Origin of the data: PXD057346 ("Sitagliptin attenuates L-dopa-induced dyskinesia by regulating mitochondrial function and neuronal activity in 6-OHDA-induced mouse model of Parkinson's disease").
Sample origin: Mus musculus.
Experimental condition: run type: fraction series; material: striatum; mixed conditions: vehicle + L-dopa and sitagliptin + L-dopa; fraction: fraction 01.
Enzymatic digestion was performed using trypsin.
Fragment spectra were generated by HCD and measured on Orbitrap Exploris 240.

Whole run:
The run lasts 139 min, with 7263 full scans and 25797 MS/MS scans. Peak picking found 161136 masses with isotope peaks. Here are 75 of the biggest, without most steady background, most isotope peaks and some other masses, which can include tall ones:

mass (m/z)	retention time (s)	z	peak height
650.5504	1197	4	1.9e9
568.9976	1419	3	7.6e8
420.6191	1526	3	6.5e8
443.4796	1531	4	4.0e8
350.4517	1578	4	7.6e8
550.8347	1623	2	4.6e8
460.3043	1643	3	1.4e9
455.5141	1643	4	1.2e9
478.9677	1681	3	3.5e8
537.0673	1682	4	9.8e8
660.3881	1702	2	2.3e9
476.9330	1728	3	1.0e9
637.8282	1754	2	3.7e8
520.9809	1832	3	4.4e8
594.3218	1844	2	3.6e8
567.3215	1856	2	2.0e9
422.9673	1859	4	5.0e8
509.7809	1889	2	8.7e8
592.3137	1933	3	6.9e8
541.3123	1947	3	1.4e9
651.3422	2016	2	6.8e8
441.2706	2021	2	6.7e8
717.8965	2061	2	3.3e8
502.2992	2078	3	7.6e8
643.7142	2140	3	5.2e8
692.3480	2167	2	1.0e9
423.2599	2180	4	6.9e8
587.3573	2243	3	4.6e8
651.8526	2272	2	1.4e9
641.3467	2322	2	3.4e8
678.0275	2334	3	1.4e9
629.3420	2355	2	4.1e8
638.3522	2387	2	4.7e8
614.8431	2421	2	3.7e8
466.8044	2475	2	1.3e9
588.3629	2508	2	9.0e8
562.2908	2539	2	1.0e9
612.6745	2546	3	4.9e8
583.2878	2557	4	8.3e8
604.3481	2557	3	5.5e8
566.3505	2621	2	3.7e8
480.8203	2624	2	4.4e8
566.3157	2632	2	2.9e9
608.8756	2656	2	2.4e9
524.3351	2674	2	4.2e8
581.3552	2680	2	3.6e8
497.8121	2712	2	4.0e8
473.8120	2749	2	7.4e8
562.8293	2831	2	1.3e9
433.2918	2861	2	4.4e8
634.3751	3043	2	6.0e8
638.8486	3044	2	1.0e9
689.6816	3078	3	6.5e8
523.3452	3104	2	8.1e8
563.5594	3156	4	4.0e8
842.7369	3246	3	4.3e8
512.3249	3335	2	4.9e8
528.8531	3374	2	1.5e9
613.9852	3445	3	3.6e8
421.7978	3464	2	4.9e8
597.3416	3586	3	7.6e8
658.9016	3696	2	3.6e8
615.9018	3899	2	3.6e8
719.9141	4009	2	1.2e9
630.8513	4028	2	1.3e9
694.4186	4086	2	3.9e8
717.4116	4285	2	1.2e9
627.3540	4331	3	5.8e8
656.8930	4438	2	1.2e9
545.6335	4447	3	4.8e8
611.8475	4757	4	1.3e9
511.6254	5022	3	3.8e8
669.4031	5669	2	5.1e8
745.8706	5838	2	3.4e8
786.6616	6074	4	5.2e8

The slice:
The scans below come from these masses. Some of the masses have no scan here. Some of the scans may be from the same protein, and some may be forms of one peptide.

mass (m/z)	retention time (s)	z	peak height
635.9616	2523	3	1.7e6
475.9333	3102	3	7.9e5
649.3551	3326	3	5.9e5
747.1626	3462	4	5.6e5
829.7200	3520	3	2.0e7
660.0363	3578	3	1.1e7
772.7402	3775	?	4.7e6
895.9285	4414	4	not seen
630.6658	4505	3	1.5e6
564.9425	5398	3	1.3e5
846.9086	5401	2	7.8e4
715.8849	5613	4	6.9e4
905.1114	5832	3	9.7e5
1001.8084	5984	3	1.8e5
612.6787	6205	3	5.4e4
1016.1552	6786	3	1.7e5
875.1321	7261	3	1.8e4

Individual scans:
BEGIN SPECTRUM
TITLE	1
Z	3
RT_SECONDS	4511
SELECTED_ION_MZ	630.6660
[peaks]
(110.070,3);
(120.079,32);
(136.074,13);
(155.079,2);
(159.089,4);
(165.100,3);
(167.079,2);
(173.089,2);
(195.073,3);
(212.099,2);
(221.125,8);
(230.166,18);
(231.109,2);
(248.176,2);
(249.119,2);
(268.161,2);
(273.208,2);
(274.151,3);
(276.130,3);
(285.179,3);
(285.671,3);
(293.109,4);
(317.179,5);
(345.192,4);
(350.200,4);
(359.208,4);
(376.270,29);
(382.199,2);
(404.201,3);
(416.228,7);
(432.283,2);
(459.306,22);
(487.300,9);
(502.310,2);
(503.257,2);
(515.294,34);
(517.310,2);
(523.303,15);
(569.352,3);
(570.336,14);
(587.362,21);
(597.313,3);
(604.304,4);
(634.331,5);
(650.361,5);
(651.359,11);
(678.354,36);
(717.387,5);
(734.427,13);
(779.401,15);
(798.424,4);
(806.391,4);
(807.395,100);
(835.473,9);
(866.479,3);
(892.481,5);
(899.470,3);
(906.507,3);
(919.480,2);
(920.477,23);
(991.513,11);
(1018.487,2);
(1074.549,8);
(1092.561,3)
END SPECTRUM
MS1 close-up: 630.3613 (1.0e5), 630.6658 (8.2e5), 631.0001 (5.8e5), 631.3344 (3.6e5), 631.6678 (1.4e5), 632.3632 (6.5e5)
Matched peaks:
ion	m/z
imm F	120.079
imm Y	136.074
internal AT-H2O	155.079
internal AT	173.089
internal TF-CO	221.125
tag ion	230.166
internal TF-H2O	231.109
internal TF	249.119
internal FQ	276.130
internal YE	293.109
b1	359.208
y1	376.270
b2	416.228
y2-CH4SO	459.306
a3	487.300
b3	515.294
y2	523.303
y3-CH4SO	587.362
y3-NH3	634.331
a4	650.361
y3	651.359
b4	678.354
y4-CH4SO	734.427
a5	779.401
y4	798.424
b5	807.395
y5-CH4SO	835.473
a6	892.481
y5	899.470
y6-CH4SO	906.507
b6	920.477
b7	991.513
b8-H2O	1074.549
b8	1092.561
Matches:
#1 (+229.16)-EGVYELATFQM(+15.99)K(+229.16) - 99%

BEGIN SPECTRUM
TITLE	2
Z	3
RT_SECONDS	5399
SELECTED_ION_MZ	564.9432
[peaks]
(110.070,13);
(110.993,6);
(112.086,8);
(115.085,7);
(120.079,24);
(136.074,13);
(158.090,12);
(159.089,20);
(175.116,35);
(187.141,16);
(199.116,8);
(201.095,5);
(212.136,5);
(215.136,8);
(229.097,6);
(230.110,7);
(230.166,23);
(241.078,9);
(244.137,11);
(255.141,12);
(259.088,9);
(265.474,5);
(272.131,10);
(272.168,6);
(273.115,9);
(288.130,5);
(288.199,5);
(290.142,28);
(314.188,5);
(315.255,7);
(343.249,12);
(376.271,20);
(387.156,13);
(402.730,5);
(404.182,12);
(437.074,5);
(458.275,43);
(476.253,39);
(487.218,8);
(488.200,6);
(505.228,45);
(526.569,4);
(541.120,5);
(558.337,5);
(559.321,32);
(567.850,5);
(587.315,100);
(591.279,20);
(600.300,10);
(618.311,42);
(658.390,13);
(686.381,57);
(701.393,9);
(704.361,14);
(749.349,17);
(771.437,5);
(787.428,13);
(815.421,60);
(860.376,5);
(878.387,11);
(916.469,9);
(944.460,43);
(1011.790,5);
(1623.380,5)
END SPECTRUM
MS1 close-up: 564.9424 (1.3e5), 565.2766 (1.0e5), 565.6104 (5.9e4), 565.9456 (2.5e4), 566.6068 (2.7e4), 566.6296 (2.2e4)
Matched peaks:
ion	m/z
imm R-NH3	112.086
y1-NH3	158.090
y1	175.116
internal LT-CO	187.141
internal LT	215.136
tag ion	230.166
internal EE-H2O	241.078
internal EE	259.088
y2-H2O	272.131
y2-NH3	273.115
y2	290.142
a1	315.255
b1	343.249
y3-NH3	387.156
y3	404.182
b2	458.275
y4-H2O	487.218
y4-NH3	488.200
y4	505.228
a3	559.321
b3	587.315
y5-H2O	600.300
y5	618.311
a4	658.390
b4	686.381
y6	749.349
a5	787.428
b5	815.421
y7-H2O	860.376
y7	878.387
a6	916.469
b6	944.460
Matches:
#1 (+229.16)-IDEVEEMLTNN(+0.98)R - 99%

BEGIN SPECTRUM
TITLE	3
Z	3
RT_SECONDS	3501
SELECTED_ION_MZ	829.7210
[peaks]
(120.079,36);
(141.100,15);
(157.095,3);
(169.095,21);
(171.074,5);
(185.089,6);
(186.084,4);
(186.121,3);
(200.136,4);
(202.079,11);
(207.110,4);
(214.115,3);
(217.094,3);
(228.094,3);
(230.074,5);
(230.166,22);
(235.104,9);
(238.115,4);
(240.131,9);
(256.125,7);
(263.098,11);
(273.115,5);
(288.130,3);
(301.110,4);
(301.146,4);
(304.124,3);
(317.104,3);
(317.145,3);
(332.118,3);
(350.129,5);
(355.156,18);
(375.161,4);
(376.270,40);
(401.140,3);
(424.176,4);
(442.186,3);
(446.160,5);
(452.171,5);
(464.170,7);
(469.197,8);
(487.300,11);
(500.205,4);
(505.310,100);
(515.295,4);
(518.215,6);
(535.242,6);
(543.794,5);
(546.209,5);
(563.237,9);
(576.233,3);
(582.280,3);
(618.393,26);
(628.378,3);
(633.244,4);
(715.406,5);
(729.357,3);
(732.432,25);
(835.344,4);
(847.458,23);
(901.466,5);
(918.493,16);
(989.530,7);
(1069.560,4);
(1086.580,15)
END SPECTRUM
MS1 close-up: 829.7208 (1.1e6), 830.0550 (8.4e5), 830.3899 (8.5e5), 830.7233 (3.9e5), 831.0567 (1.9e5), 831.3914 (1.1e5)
Matched peaks:
ion	m/z
imm F	120.079
internal PA-CO	141.100
internal SP-CO	157.095
internal PA	169.095
internal SP	185.089
internal GQ	186.084
internal NV-CO	186.121
internal SN	202.079
internal NV	214.115
internal DN	230.074
tag ion	230.166
a2	235.104
internal SPA-H2O	238.115
internal PAA	240.131
internal SPA	256.125
b2	263.098
internal SGQ	273.115
internal ADN	301.110
internal SNV	301.146
internal DSN	317.104
b3-H2O	332.118
b3	350.129
internal PAAD	355.156
y1	376.270
b4-H2O	446.160
b4	464.170
internal PAADN	469.197
y2-H2O	487.300
y2	505.310
a5	535.242
y8++	543.794
b5-NH3	546.209
b5	563.237
internal PAADNI	582.280
y3	618.393
b6-NH3	633.244
y4-NH3	715.406
y4	732.432
b8	835.344
y5	847.458
y6-NH3	901.466
y6	918.493
y7	989.530
y8-NH3	1069.560
y8	1086.580
Matches:
#1 FDSNVSGQSSFGTSPAADNIEK(+229.16) - 99%

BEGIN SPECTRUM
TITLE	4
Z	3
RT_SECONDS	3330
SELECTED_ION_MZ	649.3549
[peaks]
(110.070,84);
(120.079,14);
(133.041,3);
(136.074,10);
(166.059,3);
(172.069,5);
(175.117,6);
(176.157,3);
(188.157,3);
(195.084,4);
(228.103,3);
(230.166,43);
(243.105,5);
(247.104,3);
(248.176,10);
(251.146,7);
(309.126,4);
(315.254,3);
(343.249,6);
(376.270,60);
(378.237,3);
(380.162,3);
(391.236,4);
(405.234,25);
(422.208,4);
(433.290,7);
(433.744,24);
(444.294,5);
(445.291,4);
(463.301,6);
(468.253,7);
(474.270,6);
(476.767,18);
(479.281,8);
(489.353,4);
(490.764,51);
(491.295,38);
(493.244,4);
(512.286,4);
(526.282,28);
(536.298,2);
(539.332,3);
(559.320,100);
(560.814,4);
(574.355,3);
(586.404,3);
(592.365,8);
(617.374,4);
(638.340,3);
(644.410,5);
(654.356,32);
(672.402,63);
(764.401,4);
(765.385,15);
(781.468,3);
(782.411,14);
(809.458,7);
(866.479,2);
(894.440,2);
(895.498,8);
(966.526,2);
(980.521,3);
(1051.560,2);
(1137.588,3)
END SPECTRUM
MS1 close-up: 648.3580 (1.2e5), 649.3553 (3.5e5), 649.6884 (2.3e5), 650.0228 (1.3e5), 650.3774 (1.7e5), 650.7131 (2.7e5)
Matched peaks:
ion	m/z
imm H	110.070
imm Y	136.074
internal GN	172.069
internal HG	195.084
tag ion	230.166
internal GNA	243.105
internal IH	251.146
internal HGN	309.126
a1	315.254
b1	343.249
y1	376.270
internal HGNA	380.162
b5++	405.234
internal IHGN	422.208
b6++	433.744
b2	444.294
y2-NH3	474.270
b7++	490.764
y2	491.295
b8++	526.282
b3	559.320
b10-NH3++	638.340
a4	644.410
y3	654.356
b4	672.402
y4-H2O	764.401
y4-NH3	765.385
a5	781.468
y4	782.411
b5	809.458
b6	866.479
y5	895.498
y6	966.526
b7	980.521
b8	1051.560
y8	1137.588
Matches:
#1 (+229.16)-LTDIHGNALQYN(+0.98)K(+229.16) - 99%

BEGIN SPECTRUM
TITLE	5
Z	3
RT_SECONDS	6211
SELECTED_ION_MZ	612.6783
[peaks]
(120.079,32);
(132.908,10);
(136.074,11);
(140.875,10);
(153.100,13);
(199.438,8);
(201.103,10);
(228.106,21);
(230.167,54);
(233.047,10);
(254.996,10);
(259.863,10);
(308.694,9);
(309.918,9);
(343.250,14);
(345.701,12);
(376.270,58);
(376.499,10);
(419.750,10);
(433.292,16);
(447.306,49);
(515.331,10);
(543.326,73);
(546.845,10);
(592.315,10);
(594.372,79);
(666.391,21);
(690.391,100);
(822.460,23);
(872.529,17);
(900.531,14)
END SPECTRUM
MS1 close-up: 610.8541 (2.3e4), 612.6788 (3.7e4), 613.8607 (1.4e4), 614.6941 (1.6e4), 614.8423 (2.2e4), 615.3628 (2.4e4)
Matched peaks:
ion	m/z
imm F	120.079
tag ion	230.167
b1	343.250
y1	376.270
y2	447.306
a3	515.331
b3	543.326
y3	594.372
b4	690.391
y5	822.460
a6	872.529
b6	900.531
Matches:
#1 (+229.16)-IAEFPLNPMFAK(+229.16) - 99%

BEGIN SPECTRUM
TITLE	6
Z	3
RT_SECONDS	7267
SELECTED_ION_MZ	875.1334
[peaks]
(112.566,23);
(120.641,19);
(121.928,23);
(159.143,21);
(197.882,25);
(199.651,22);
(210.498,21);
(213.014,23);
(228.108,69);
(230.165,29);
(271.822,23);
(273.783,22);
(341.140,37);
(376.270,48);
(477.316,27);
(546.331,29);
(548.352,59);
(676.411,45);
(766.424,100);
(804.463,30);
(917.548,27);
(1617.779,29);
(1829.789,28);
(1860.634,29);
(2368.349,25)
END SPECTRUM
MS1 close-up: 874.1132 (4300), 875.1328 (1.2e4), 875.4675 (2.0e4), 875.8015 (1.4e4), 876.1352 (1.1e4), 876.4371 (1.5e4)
Matched peaks: none
Matches: no confident match

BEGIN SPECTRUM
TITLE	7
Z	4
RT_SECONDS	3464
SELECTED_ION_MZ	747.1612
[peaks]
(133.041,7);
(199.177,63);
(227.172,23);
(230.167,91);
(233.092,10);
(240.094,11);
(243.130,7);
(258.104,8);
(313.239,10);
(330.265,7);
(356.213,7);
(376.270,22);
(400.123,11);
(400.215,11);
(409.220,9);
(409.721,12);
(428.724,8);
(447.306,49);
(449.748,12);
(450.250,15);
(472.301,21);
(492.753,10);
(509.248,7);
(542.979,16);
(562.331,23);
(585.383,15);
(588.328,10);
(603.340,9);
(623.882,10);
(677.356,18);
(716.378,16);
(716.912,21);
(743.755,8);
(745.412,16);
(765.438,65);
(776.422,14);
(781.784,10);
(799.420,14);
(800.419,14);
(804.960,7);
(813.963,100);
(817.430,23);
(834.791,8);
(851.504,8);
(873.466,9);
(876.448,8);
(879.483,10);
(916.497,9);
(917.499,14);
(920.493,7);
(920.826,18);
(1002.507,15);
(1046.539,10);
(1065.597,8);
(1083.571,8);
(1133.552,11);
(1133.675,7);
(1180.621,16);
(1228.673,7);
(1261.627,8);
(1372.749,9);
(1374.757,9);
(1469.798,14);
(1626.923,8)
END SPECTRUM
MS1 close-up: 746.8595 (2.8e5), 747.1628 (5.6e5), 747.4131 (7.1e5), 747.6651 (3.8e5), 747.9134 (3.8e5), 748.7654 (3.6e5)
Matched peaks:
ion	m/z
imm C(cam)	133.041
a2	199.177
b2	227.172
tag ion	230.167
internal EQ-H2O	240.094
internal IE	243.130
internal EQ	258.104
b3	356.213
y1	376.270
y2	447.306
internal NK(+229.16)	472.301
y11+++	542.979
y3	562.331
internal LNK(+229.16)	585.383
internal NK(+229.16)M	603.340
y7++	623.882
y4	677.356
y9++	716.912
y14+++	743.755
internal C(+57.02)LNK(+229.16)	745.412
y10++	765.438
y5	776.422
y11-H2O++	804.960
y11++	813.963
y16+++	834.791
internal PPGEIK(+229.16)	851.504
y12++	879.483
y18+++	920.493
y18+++ iso1	920.826
y6	1133.675
b8	1228.673
y11	1626.923
Matches:
#1 IIEQC(+57.02)LNK(+229.16)MPPGEIK(+229.16)VDDAK(+229.16) - 99%

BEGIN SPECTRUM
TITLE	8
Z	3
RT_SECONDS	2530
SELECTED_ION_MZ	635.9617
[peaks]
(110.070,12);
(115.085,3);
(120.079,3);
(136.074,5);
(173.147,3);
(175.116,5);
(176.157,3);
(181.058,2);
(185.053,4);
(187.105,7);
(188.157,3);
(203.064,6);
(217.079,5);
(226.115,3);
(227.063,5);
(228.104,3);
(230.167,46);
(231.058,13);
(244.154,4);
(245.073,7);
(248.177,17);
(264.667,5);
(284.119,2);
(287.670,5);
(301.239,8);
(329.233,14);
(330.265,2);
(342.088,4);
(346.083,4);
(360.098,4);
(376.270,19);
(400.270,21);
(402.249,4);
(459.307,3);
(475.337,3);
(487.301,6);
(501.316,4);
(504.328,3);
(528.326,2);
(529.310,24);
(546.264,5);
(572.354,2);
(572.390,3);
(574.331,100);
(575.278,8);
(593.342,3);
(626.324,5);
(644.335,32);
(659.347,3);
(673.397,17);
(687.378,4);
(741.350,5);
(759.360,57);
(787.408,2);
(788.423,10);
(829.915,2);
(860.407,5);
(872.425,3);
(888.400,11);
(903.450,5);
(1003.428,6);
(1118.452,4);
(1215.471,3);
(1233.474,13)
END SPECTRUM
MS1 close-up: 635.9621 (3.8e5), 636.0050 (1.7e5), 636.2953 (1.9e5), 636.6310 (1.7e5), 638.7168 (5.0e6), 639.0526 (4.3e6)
Matched peaks:
ion	m/z
internal DD-CO	203.064
internal ED-CO	217.079
internal ED-H2O	227.063
tag ion	230.167
internal DD	231.058
internal ED	245.073
y3++	287.670
a1	301.239
b1	329.233
internal EDD-H2O	342.088
internal DDD	346.083
internal EDD	360.098
y1	376.270
b2	400.270
y2	459.307
a3	501.316
b3	529.310
y3	574.331
b4-H2O	626.324
b4	644.335
y4	673.397
b5-H2O	741.350
b5	759.360
y5	788.423
a6	860.407
b6	888.400
y6	903.450
b7	1003.428
b8	1118.452
b9-H2O	1215.471
b9	1233.474
Matches:
#1 (+229.16)-VAEDDEDDDVDT(-18.01)K(+229.16) - 55%
#2 (+229.16)-VAEDDEDDDVD(-18.01)TK(+229.16) - 30%

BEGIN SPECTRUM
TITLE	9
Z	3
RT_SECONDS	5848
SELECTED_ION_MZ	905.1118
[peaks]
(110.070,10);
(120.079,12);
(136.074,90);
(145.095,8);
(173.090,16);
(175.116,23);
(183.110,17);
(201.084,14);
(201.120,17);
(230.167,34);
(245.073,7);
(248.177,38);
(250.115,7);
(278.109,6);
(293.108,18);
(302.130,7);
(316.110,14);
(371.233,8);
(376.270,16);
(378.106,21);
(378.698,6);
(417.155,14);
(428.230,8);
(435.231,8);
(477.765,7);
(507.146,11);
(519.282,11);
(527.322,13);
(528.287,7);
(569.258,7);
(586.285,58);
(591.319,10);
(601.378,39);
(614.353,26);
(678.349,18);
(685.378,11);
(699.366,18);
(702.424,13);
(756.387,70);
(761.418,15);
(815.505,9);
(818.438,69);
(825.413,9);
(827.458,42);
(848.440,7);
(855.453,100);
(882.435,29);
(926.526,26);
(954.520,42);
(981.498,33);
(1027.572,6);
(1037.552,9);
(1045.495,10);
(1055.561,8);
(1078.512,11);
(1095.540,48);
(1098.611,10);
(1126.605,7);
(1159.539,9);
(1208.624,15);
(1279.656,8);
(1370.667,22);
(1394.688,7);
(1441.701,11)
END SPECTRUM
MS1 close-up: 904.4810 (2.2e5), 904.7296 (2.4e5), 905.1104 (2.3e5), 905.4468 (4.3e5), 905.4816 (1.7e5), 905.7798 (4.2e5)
Matched peaks:
ion	m/z
imm F	120.079
imm Y	136.074
internal TA-CO	145.095
internal TA	173.090
y1	175.116
internal TV-H2O	183.110
internal AE	201.084
internal TV	201.120
internal ED	245.073
internal NY-CO	250.115
internal NY	278.109
internal TAE	302.130
internal AED	316.110
y3-CH4SO	371.233
b7++	378.698
internal TAED	417.155
b8++	428.230
y3	435.231
b9++	477.765
b10-H2O++	519.282
y5-CH4SO	527.322
b10++	528.287
b5-NH3	569.258
b5	586.285
y5	591.319
y6-CH4SO	614.353
y6	678.349
b6	699.366
b7	756.387
y7-CH4SO	761.418
y8-CH4SO	818.438
y7	825.413
a8	827.458
b8	855.453
y8	882.435
a9	926.526
b9	954.520
y9-CH4SO	981.498
a10	1027.572
b10-H2O	1037.552
y9	1045.495
b10	1055.561
y10-CH4SO	1095.540
a11	1098.611
b11	1126.605
y10	1159.539
y11-CH4SO	1208.624
y12-CH4SO	1279.656
b13	1370.667
y13-CH4SO	1394.688
b14	1441.701
Matches:
#1 NRTVDIGVVTAEDALNYGFSGVM(+15.99)LR - 99%

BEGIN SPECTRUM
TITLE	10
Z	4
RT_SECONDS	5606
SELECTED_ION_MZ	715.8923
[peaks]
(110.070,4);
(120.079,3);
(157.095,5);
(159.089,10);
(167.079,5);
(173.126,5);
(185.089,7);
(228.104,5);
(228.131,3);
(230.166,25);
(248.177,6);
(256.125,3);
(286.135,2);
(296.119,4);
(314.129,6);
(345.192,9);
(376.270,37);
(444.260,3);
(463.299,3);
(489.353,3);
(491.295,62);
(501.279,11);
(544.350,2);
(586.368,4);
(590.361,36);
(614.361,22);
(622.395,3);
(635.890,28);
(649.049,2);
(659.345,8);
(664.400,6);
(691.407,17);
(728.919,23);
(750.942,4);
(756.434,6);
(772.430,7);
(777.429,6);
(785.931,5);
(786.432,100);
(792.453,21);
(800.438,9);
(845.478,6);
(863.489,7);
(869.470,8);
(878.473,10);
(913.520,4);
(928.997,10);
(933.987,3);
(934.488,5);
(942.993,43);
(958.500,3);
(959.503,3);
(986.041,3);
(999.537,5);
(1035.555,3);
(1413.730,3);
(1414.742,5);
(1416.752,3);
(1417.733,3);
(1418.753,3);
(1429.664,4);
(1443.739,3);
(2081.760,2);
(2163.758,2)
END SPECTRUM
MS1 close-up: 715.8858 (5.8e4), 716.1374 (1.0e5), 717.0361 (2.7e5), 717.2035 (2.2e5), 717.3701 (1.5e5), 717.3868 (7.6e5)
Matched peaks:
ion	m/z
internal VG	157.095
imm W	159.089
internal PS-H2O	167.079
internal PS	185.089
tag ion	230.166
internal PSE-H2O	296.119
internal PSE	314.129
b1	345.192
y1	376.270
b2	444.260
y2	491.295
b3	501.279
a4	586.368
y3	590.361
b4	614.361
b7++	635.890
internal K(+229.16)GED	659.345
b8++	664.400
y4	691.407
b9++	728.919
b10-H2O++	777.429
b10++	786.432
y5	792.453
b5	800.438
y6-H2O	845.478
y6	863.489
b12-H2O++	869.470
b12++	878.473
b6	913.520
b13-H2O++	933.987
b13-NH3++	934.488
b13++	942.993
b14++	999.537
Matches:
#1 (+229.16)-DVGIWLK(+229.16)GEDPSELATTVDK(+229.16) - 99%

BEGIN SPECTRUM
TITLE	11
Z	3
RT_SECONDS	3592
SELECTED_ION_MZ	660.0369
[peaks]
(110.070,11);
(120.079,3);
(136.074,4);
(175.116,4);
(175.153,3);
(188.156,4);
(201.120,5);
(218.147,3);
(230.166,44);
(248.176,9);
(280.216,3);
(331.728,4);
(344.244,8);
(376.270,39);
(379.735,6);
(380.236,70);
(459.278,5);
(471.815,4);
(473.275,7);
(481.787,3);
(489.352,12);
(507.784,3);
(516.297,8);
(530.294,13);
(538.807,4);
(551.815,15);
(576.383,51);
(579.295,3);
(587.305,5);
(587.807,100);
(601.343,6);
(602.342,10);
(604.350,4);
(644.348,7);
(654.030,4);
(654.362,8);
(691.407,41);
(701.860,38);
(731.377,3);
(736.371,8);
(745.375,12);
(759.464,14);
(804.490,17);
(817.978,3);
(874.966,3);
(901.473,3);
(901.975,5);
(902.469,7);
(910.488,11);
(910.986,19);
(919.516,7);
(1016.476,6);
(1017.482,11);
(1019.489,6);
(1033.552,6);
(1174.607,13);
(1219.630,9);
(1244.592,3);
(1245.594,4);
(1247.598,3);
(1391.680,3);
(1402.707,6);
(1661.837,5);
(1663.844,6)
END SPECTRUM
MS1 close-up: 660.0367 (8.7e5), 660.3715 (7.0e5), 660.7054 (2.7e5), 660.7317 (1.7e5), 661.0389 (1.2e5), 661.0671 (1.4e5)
Matched peaks:
ion	m/z
internal SI	201.120
tag ion	230.166
y1	376.270
b3++	380.236
b4++	473.275
y2	489.352
b5++	530.294
y3	576.383
b6-NH3++	579.295
b6++	587.807
b7++	644.348
precursor-H2O+++	654.030
precursor-NH3+++	654.362
y4	691.407
b8++	701.860
b9-H2O++	736.371
b9++	745.375
b3	759.464
y5	804.490
y6	919.516
y7	1033.552
b6	1174.607
y8	1219.630
y10	1391.680
b8	1402.707
Matches:
#1 (+229.16)-K(+229.16)GDWNDIDSIK(+229.16) - 99%

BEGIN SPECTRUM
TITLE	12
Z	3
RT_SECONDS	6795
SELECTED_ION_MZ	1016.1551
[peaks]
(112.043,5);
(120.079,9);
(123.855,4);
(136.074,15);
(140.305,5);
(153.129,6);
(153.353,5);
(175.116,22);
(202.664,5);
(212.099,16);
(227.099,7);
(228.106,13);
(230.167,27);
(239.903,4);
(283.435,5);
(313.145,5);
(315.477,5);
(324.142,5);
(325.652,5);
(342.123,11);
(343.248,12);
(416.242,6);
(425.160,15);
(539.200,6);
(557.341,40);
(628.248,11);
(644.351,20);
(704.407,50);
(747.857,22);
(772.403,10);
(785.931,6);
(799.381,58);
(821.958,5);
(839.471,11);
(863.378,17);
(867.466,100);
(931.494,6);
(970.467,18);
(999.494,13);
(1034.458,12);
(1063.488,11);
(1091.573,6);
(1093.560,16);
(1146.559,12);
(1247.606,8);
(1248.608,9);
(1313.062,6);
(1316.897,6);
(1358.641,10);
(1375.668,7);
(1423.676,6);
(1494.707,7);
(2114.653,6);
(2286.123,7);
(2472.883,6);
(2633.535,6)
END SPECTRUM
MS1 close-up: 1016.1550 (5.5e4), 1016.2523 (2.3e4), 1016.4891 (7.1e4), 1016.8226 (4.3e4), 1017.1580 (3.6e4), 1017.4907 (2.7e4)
Matched peaks:
ion	m/z
imm F	120.079
imm Y	136.074
y1	175.116
internal PE	227.099
tag ion	230.167
y5-H2O++	324.142
internal PED	342.123
b1	343.248
b3	557.341
internal PEDTNA	628.248
b4	704.407
y7-CH4SO	799.381
a5	839.471
y7	863.378
b5	867.466
y9-CH4SO	999.494
y9	1063.488
b7	1093.560
y10-CH4SO	1146.559
y11-CH4SO	1247.606
y11-CH4SO iso1	1248.608
y12-CH4SO	1375.668
b10	1423.676
b11	1494.707
Matches:
#1 (+229.16)-IVDFYPEDTNALQTFSIPTM(+15.99)EVDR - 90%

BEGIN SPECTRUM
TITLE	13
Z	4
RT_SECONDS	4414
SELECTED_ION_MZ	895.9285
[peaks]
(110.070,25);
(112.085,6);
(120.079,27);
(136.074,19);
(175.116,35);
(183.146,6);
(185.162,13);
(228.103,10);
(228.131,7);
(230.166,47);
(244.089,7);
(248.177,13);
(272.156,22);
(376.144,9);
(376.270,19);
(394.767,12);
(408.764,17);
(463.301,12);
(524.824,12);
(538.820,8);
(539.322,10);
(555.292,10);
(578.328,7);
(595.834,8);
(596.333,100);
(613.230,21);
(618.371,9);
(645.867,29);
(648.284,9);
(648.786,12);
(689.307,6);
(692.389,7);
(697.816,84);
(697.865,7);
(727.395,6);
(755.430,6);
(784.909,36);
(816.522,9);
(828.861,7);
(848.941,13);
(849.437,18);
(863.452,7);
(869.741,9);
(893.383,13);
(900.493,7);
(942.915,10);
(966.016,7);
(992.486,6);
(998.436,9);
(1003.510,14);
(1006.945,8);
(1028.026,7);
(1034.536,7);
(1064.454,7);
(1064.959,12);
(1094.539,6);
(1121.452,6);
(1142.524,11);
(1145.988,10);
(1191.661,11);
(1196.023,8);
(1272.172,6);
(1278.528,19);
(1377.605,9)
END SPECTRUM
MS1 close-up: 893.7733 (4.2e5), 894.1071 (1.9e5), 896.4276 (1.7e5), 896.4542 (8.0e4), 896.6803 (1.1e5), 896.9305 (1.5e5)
Matched peaks:
ion	m/z
imm R-NH3	112.085
imm F	120.079
imm Y	136.074
y1	175.116
internal QV	228.131
tag ion	230.166
internal DQ	244.089
internal PYD	376.144
b3++	408.764
b5++	538.820
b5++ iso1	539.322
b6++	596.333
y4	613.230
b7++	645.867
y11++	648.284
y11++ iso1	648.786
y12-NH3++	689.307
y12++	697.816
b8++	727.395
b9++	784.909
b3	816.522
y14++	828.861
b10++	848.941
b10++ iso1	849.437
y15++	893.383
y16++	942.915
y17-NH3++	998.436
y17++	1006.945
y18++	1064.454
y18++ iso1	1064.959
y19++	1145.988
b6	1191.661
y11-NH3	1278.528
y12-NH3	1377.605
Matches:
#1 (+229.16)-K(+229.16)TQPYDVYDQVEFDVPIGSRGDC(+57.02)YDR - 99%

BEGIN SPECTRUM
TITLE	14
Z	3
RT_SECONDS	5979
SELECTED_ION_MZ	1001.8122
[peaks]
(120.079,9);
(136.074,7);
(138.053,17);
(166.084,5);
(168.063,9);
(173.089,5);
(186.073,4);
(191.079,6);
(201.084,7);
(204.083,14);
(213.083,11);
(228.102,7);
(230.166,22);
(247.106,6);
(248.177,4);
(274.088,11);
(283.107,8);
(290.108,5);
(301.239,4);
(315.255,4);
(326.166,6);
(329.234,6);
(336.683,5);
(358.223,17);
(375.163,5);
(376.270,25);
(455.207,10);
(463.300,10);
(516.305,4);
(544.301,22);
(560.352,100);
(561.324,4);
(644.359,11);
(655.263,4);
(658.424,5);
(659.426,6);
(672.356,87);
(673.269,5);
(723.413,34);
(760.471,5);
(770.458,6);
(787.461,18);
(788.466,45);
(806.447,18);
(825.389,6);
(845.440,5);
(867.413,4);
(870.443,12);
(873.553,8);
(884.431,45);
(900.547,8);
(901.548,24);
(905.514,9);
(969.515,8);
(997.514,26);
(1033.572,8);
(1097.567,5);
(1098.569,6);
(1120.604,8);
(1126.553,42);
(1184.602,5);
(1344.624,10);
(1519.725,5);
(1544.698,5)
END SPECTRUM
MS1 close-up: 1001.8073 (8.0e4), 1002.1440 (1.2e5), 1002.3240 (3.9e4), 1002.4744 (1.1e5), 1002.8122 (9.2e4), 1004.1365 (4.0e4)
Matched peaks:
ion	m/z
imm F	120.079
imm Y	136.074
internal AE-CO	173.089
internal AE	201.084
internal PD	213.083
tag ion	230.166
internal VM(+15.99)	247.106
internal W(+31.99)A	290.108
internal PDI	326.166
b1	358.223
internal GAVM(+15.99)	375.163
y1	376.270
internal PDIE	455.207
y2	463.300
a2	516.305
b2	544.301
y3	560.352
a3	644.359
b3	672.356
internal PDIEW(+31.99)	673.269
y4	723.413
y5-CH4SO	806.447
b5-NH3	867.413
y5	870.443
b5	884.431
y6-CH4SO	905.514
y6	969.515
b6	997.514
y8-CH4SO	1033.572
y8	1097.567
y8 iso1	1098.569
y9-CH4SO	1120.604
b7	1126.553
y9	1184.602
b8	1344.624
b10	1544.698
Matches:
#1 (+229.16)-QWQPDIEW(+31.99)AEQFSGAVM(+15.99)YPSK(+229.16) - 90%

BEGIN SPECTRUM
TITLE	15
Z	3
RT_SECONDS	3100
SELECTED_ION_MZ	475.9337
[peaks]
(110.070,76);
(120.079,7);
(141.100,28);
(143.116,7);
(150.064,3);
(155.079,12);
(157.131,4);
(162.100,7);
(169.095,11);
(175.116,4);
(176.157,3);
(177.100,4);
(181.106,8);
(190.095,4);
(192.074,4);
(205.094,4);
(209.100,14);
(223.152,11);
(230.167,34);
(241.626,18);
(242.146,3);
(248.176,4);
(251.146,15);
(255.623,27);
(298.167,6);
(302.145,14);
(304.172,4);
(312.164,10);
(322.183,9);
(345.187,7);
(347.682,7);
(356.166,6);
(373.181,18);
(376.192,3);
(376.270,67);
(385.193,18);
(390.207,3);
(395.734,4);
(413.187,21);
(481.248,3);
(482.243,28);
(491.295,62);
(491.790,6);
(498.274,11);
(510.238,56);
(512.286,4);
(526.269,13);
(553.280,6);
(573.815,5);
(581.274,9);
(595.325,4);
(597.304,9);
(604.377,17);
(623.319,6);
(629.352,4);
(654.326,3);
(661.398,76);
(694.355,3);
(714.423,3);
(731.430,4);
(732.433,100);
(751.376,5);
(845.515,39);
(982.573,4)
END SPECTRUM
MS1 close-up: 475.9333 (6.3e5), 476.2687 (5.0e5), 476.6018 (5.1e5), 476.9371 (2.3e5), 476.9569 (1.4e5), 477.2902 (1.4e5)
Matched peaks:
ion	m/z
imm H	110.070
imm F	120.079
a2	141.100
internal PG	155.079
b2	169.095
internal GF-CO	177.100
internal AH-CO	181.106
internal GF	205.094
internal AH	209.100
internal HL-CO	223.152
tag ion	230.167
internal LAG	242.146
internal HL	251.146
internal PGF	302.145
internal AHL	322.183
a4	345.187
b7++	347.682
internal FAH	356.166
b4	373.181
y1	376.270
internal GFAH	413.187
y2	491.295
y7++	491.790
internal PGFAH	510.238
a6	553.280
b6	581.274
y3	604.377
internal PGFAHL	623.319
y10++	629.352
y4	661.398
b7	694.355
y5-H2O	714.423
y5	732.433
y6	845.515
y7	982.573
Matches:
#1 APGFAHLAGLDK(+229.16) - 99%

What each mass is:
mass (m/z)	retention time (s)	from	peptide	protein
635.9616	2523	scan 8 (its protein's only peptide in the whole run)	(+229.16)-VAEDDEDDDVDT(-18.01)K(+229.16) (site uncertain)	Ptma (rests on one peptide)
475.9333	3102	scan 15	APGFAHLAGLDK(+229.16)	Ndufs2
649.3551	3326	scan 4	(+229.16)-LTDIHGNALQYN(+0.98)K(+229.16)	Bpnt1
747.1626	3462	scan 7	IIEQC(+57.02)LNK(+229.16)MPPGEIK(+229.16)VDDAK(+229.16)	Ndufs2
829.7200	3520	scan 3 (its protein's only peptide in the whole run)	FDSNVSGQSSFGTSPAADNIEK(+229.16)	Ociad1 (rests on one peptide)
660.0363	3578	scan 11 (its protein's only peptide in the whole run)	(+229.16)-K(+229.16)GDWNDIDSIK(+229.16)	Galnt2 (rests on one peptide)
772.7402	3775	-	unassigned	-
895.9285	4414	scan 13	(+229.16)-K(+229.16)TQPYDVYDQVEFDVPIGSRGDC(+57.02)YDR	Ndufs2
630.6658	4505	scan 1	(+229.16)-EGVYELATFQM(+15.99)K(+229.16)	Nipsnap3b
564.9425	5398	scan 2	(+229.16)-IDEVEEMLTNN(+0.98)R	Ndufs2
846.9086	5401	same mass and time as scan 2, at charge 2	(+229.16)-IDEVEEMLTNN(+0.98)R	Ndufs2
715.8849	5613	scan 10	(+229.16)-DVGIWLK(+229.16)GEDPSELATTVDK(+229.16)	Lemd2
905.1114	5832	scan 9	NRTVDIGVVTAEDALNYGFSGVM(+15.99)LR	Ndufs2
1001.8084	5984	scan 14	(+229.16)-QWQPDIEW(+31.99)AEQFSGAVM(+15.99)YPSK(+229.16)	Ndufs2
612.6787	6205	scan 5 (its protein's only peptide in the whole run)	(+229.16)-IAEFPLNPMFAK(+229.16)	Dhx35 (rests on one peptide)
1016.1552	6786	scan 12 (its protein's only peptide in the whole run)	(+229.16)-IVDFYPEDTNALQTFSIPTM(+15.99)EVDR	Nr2c2ap (rests on one peptide)
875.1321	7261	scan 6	unassigned	-

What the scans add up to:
- Scans 2, 7, 9, 13, 14 and 15: 6 peptides of NADH dehydrogenase [ubiquinone] iron-sulfur protein 2, mitochondrial (Ndufs2, Q91WD5). These scans cover residues 36-56, 255-266, 270-294, 304-329, 343-362 and 426-437 of its 463 residues.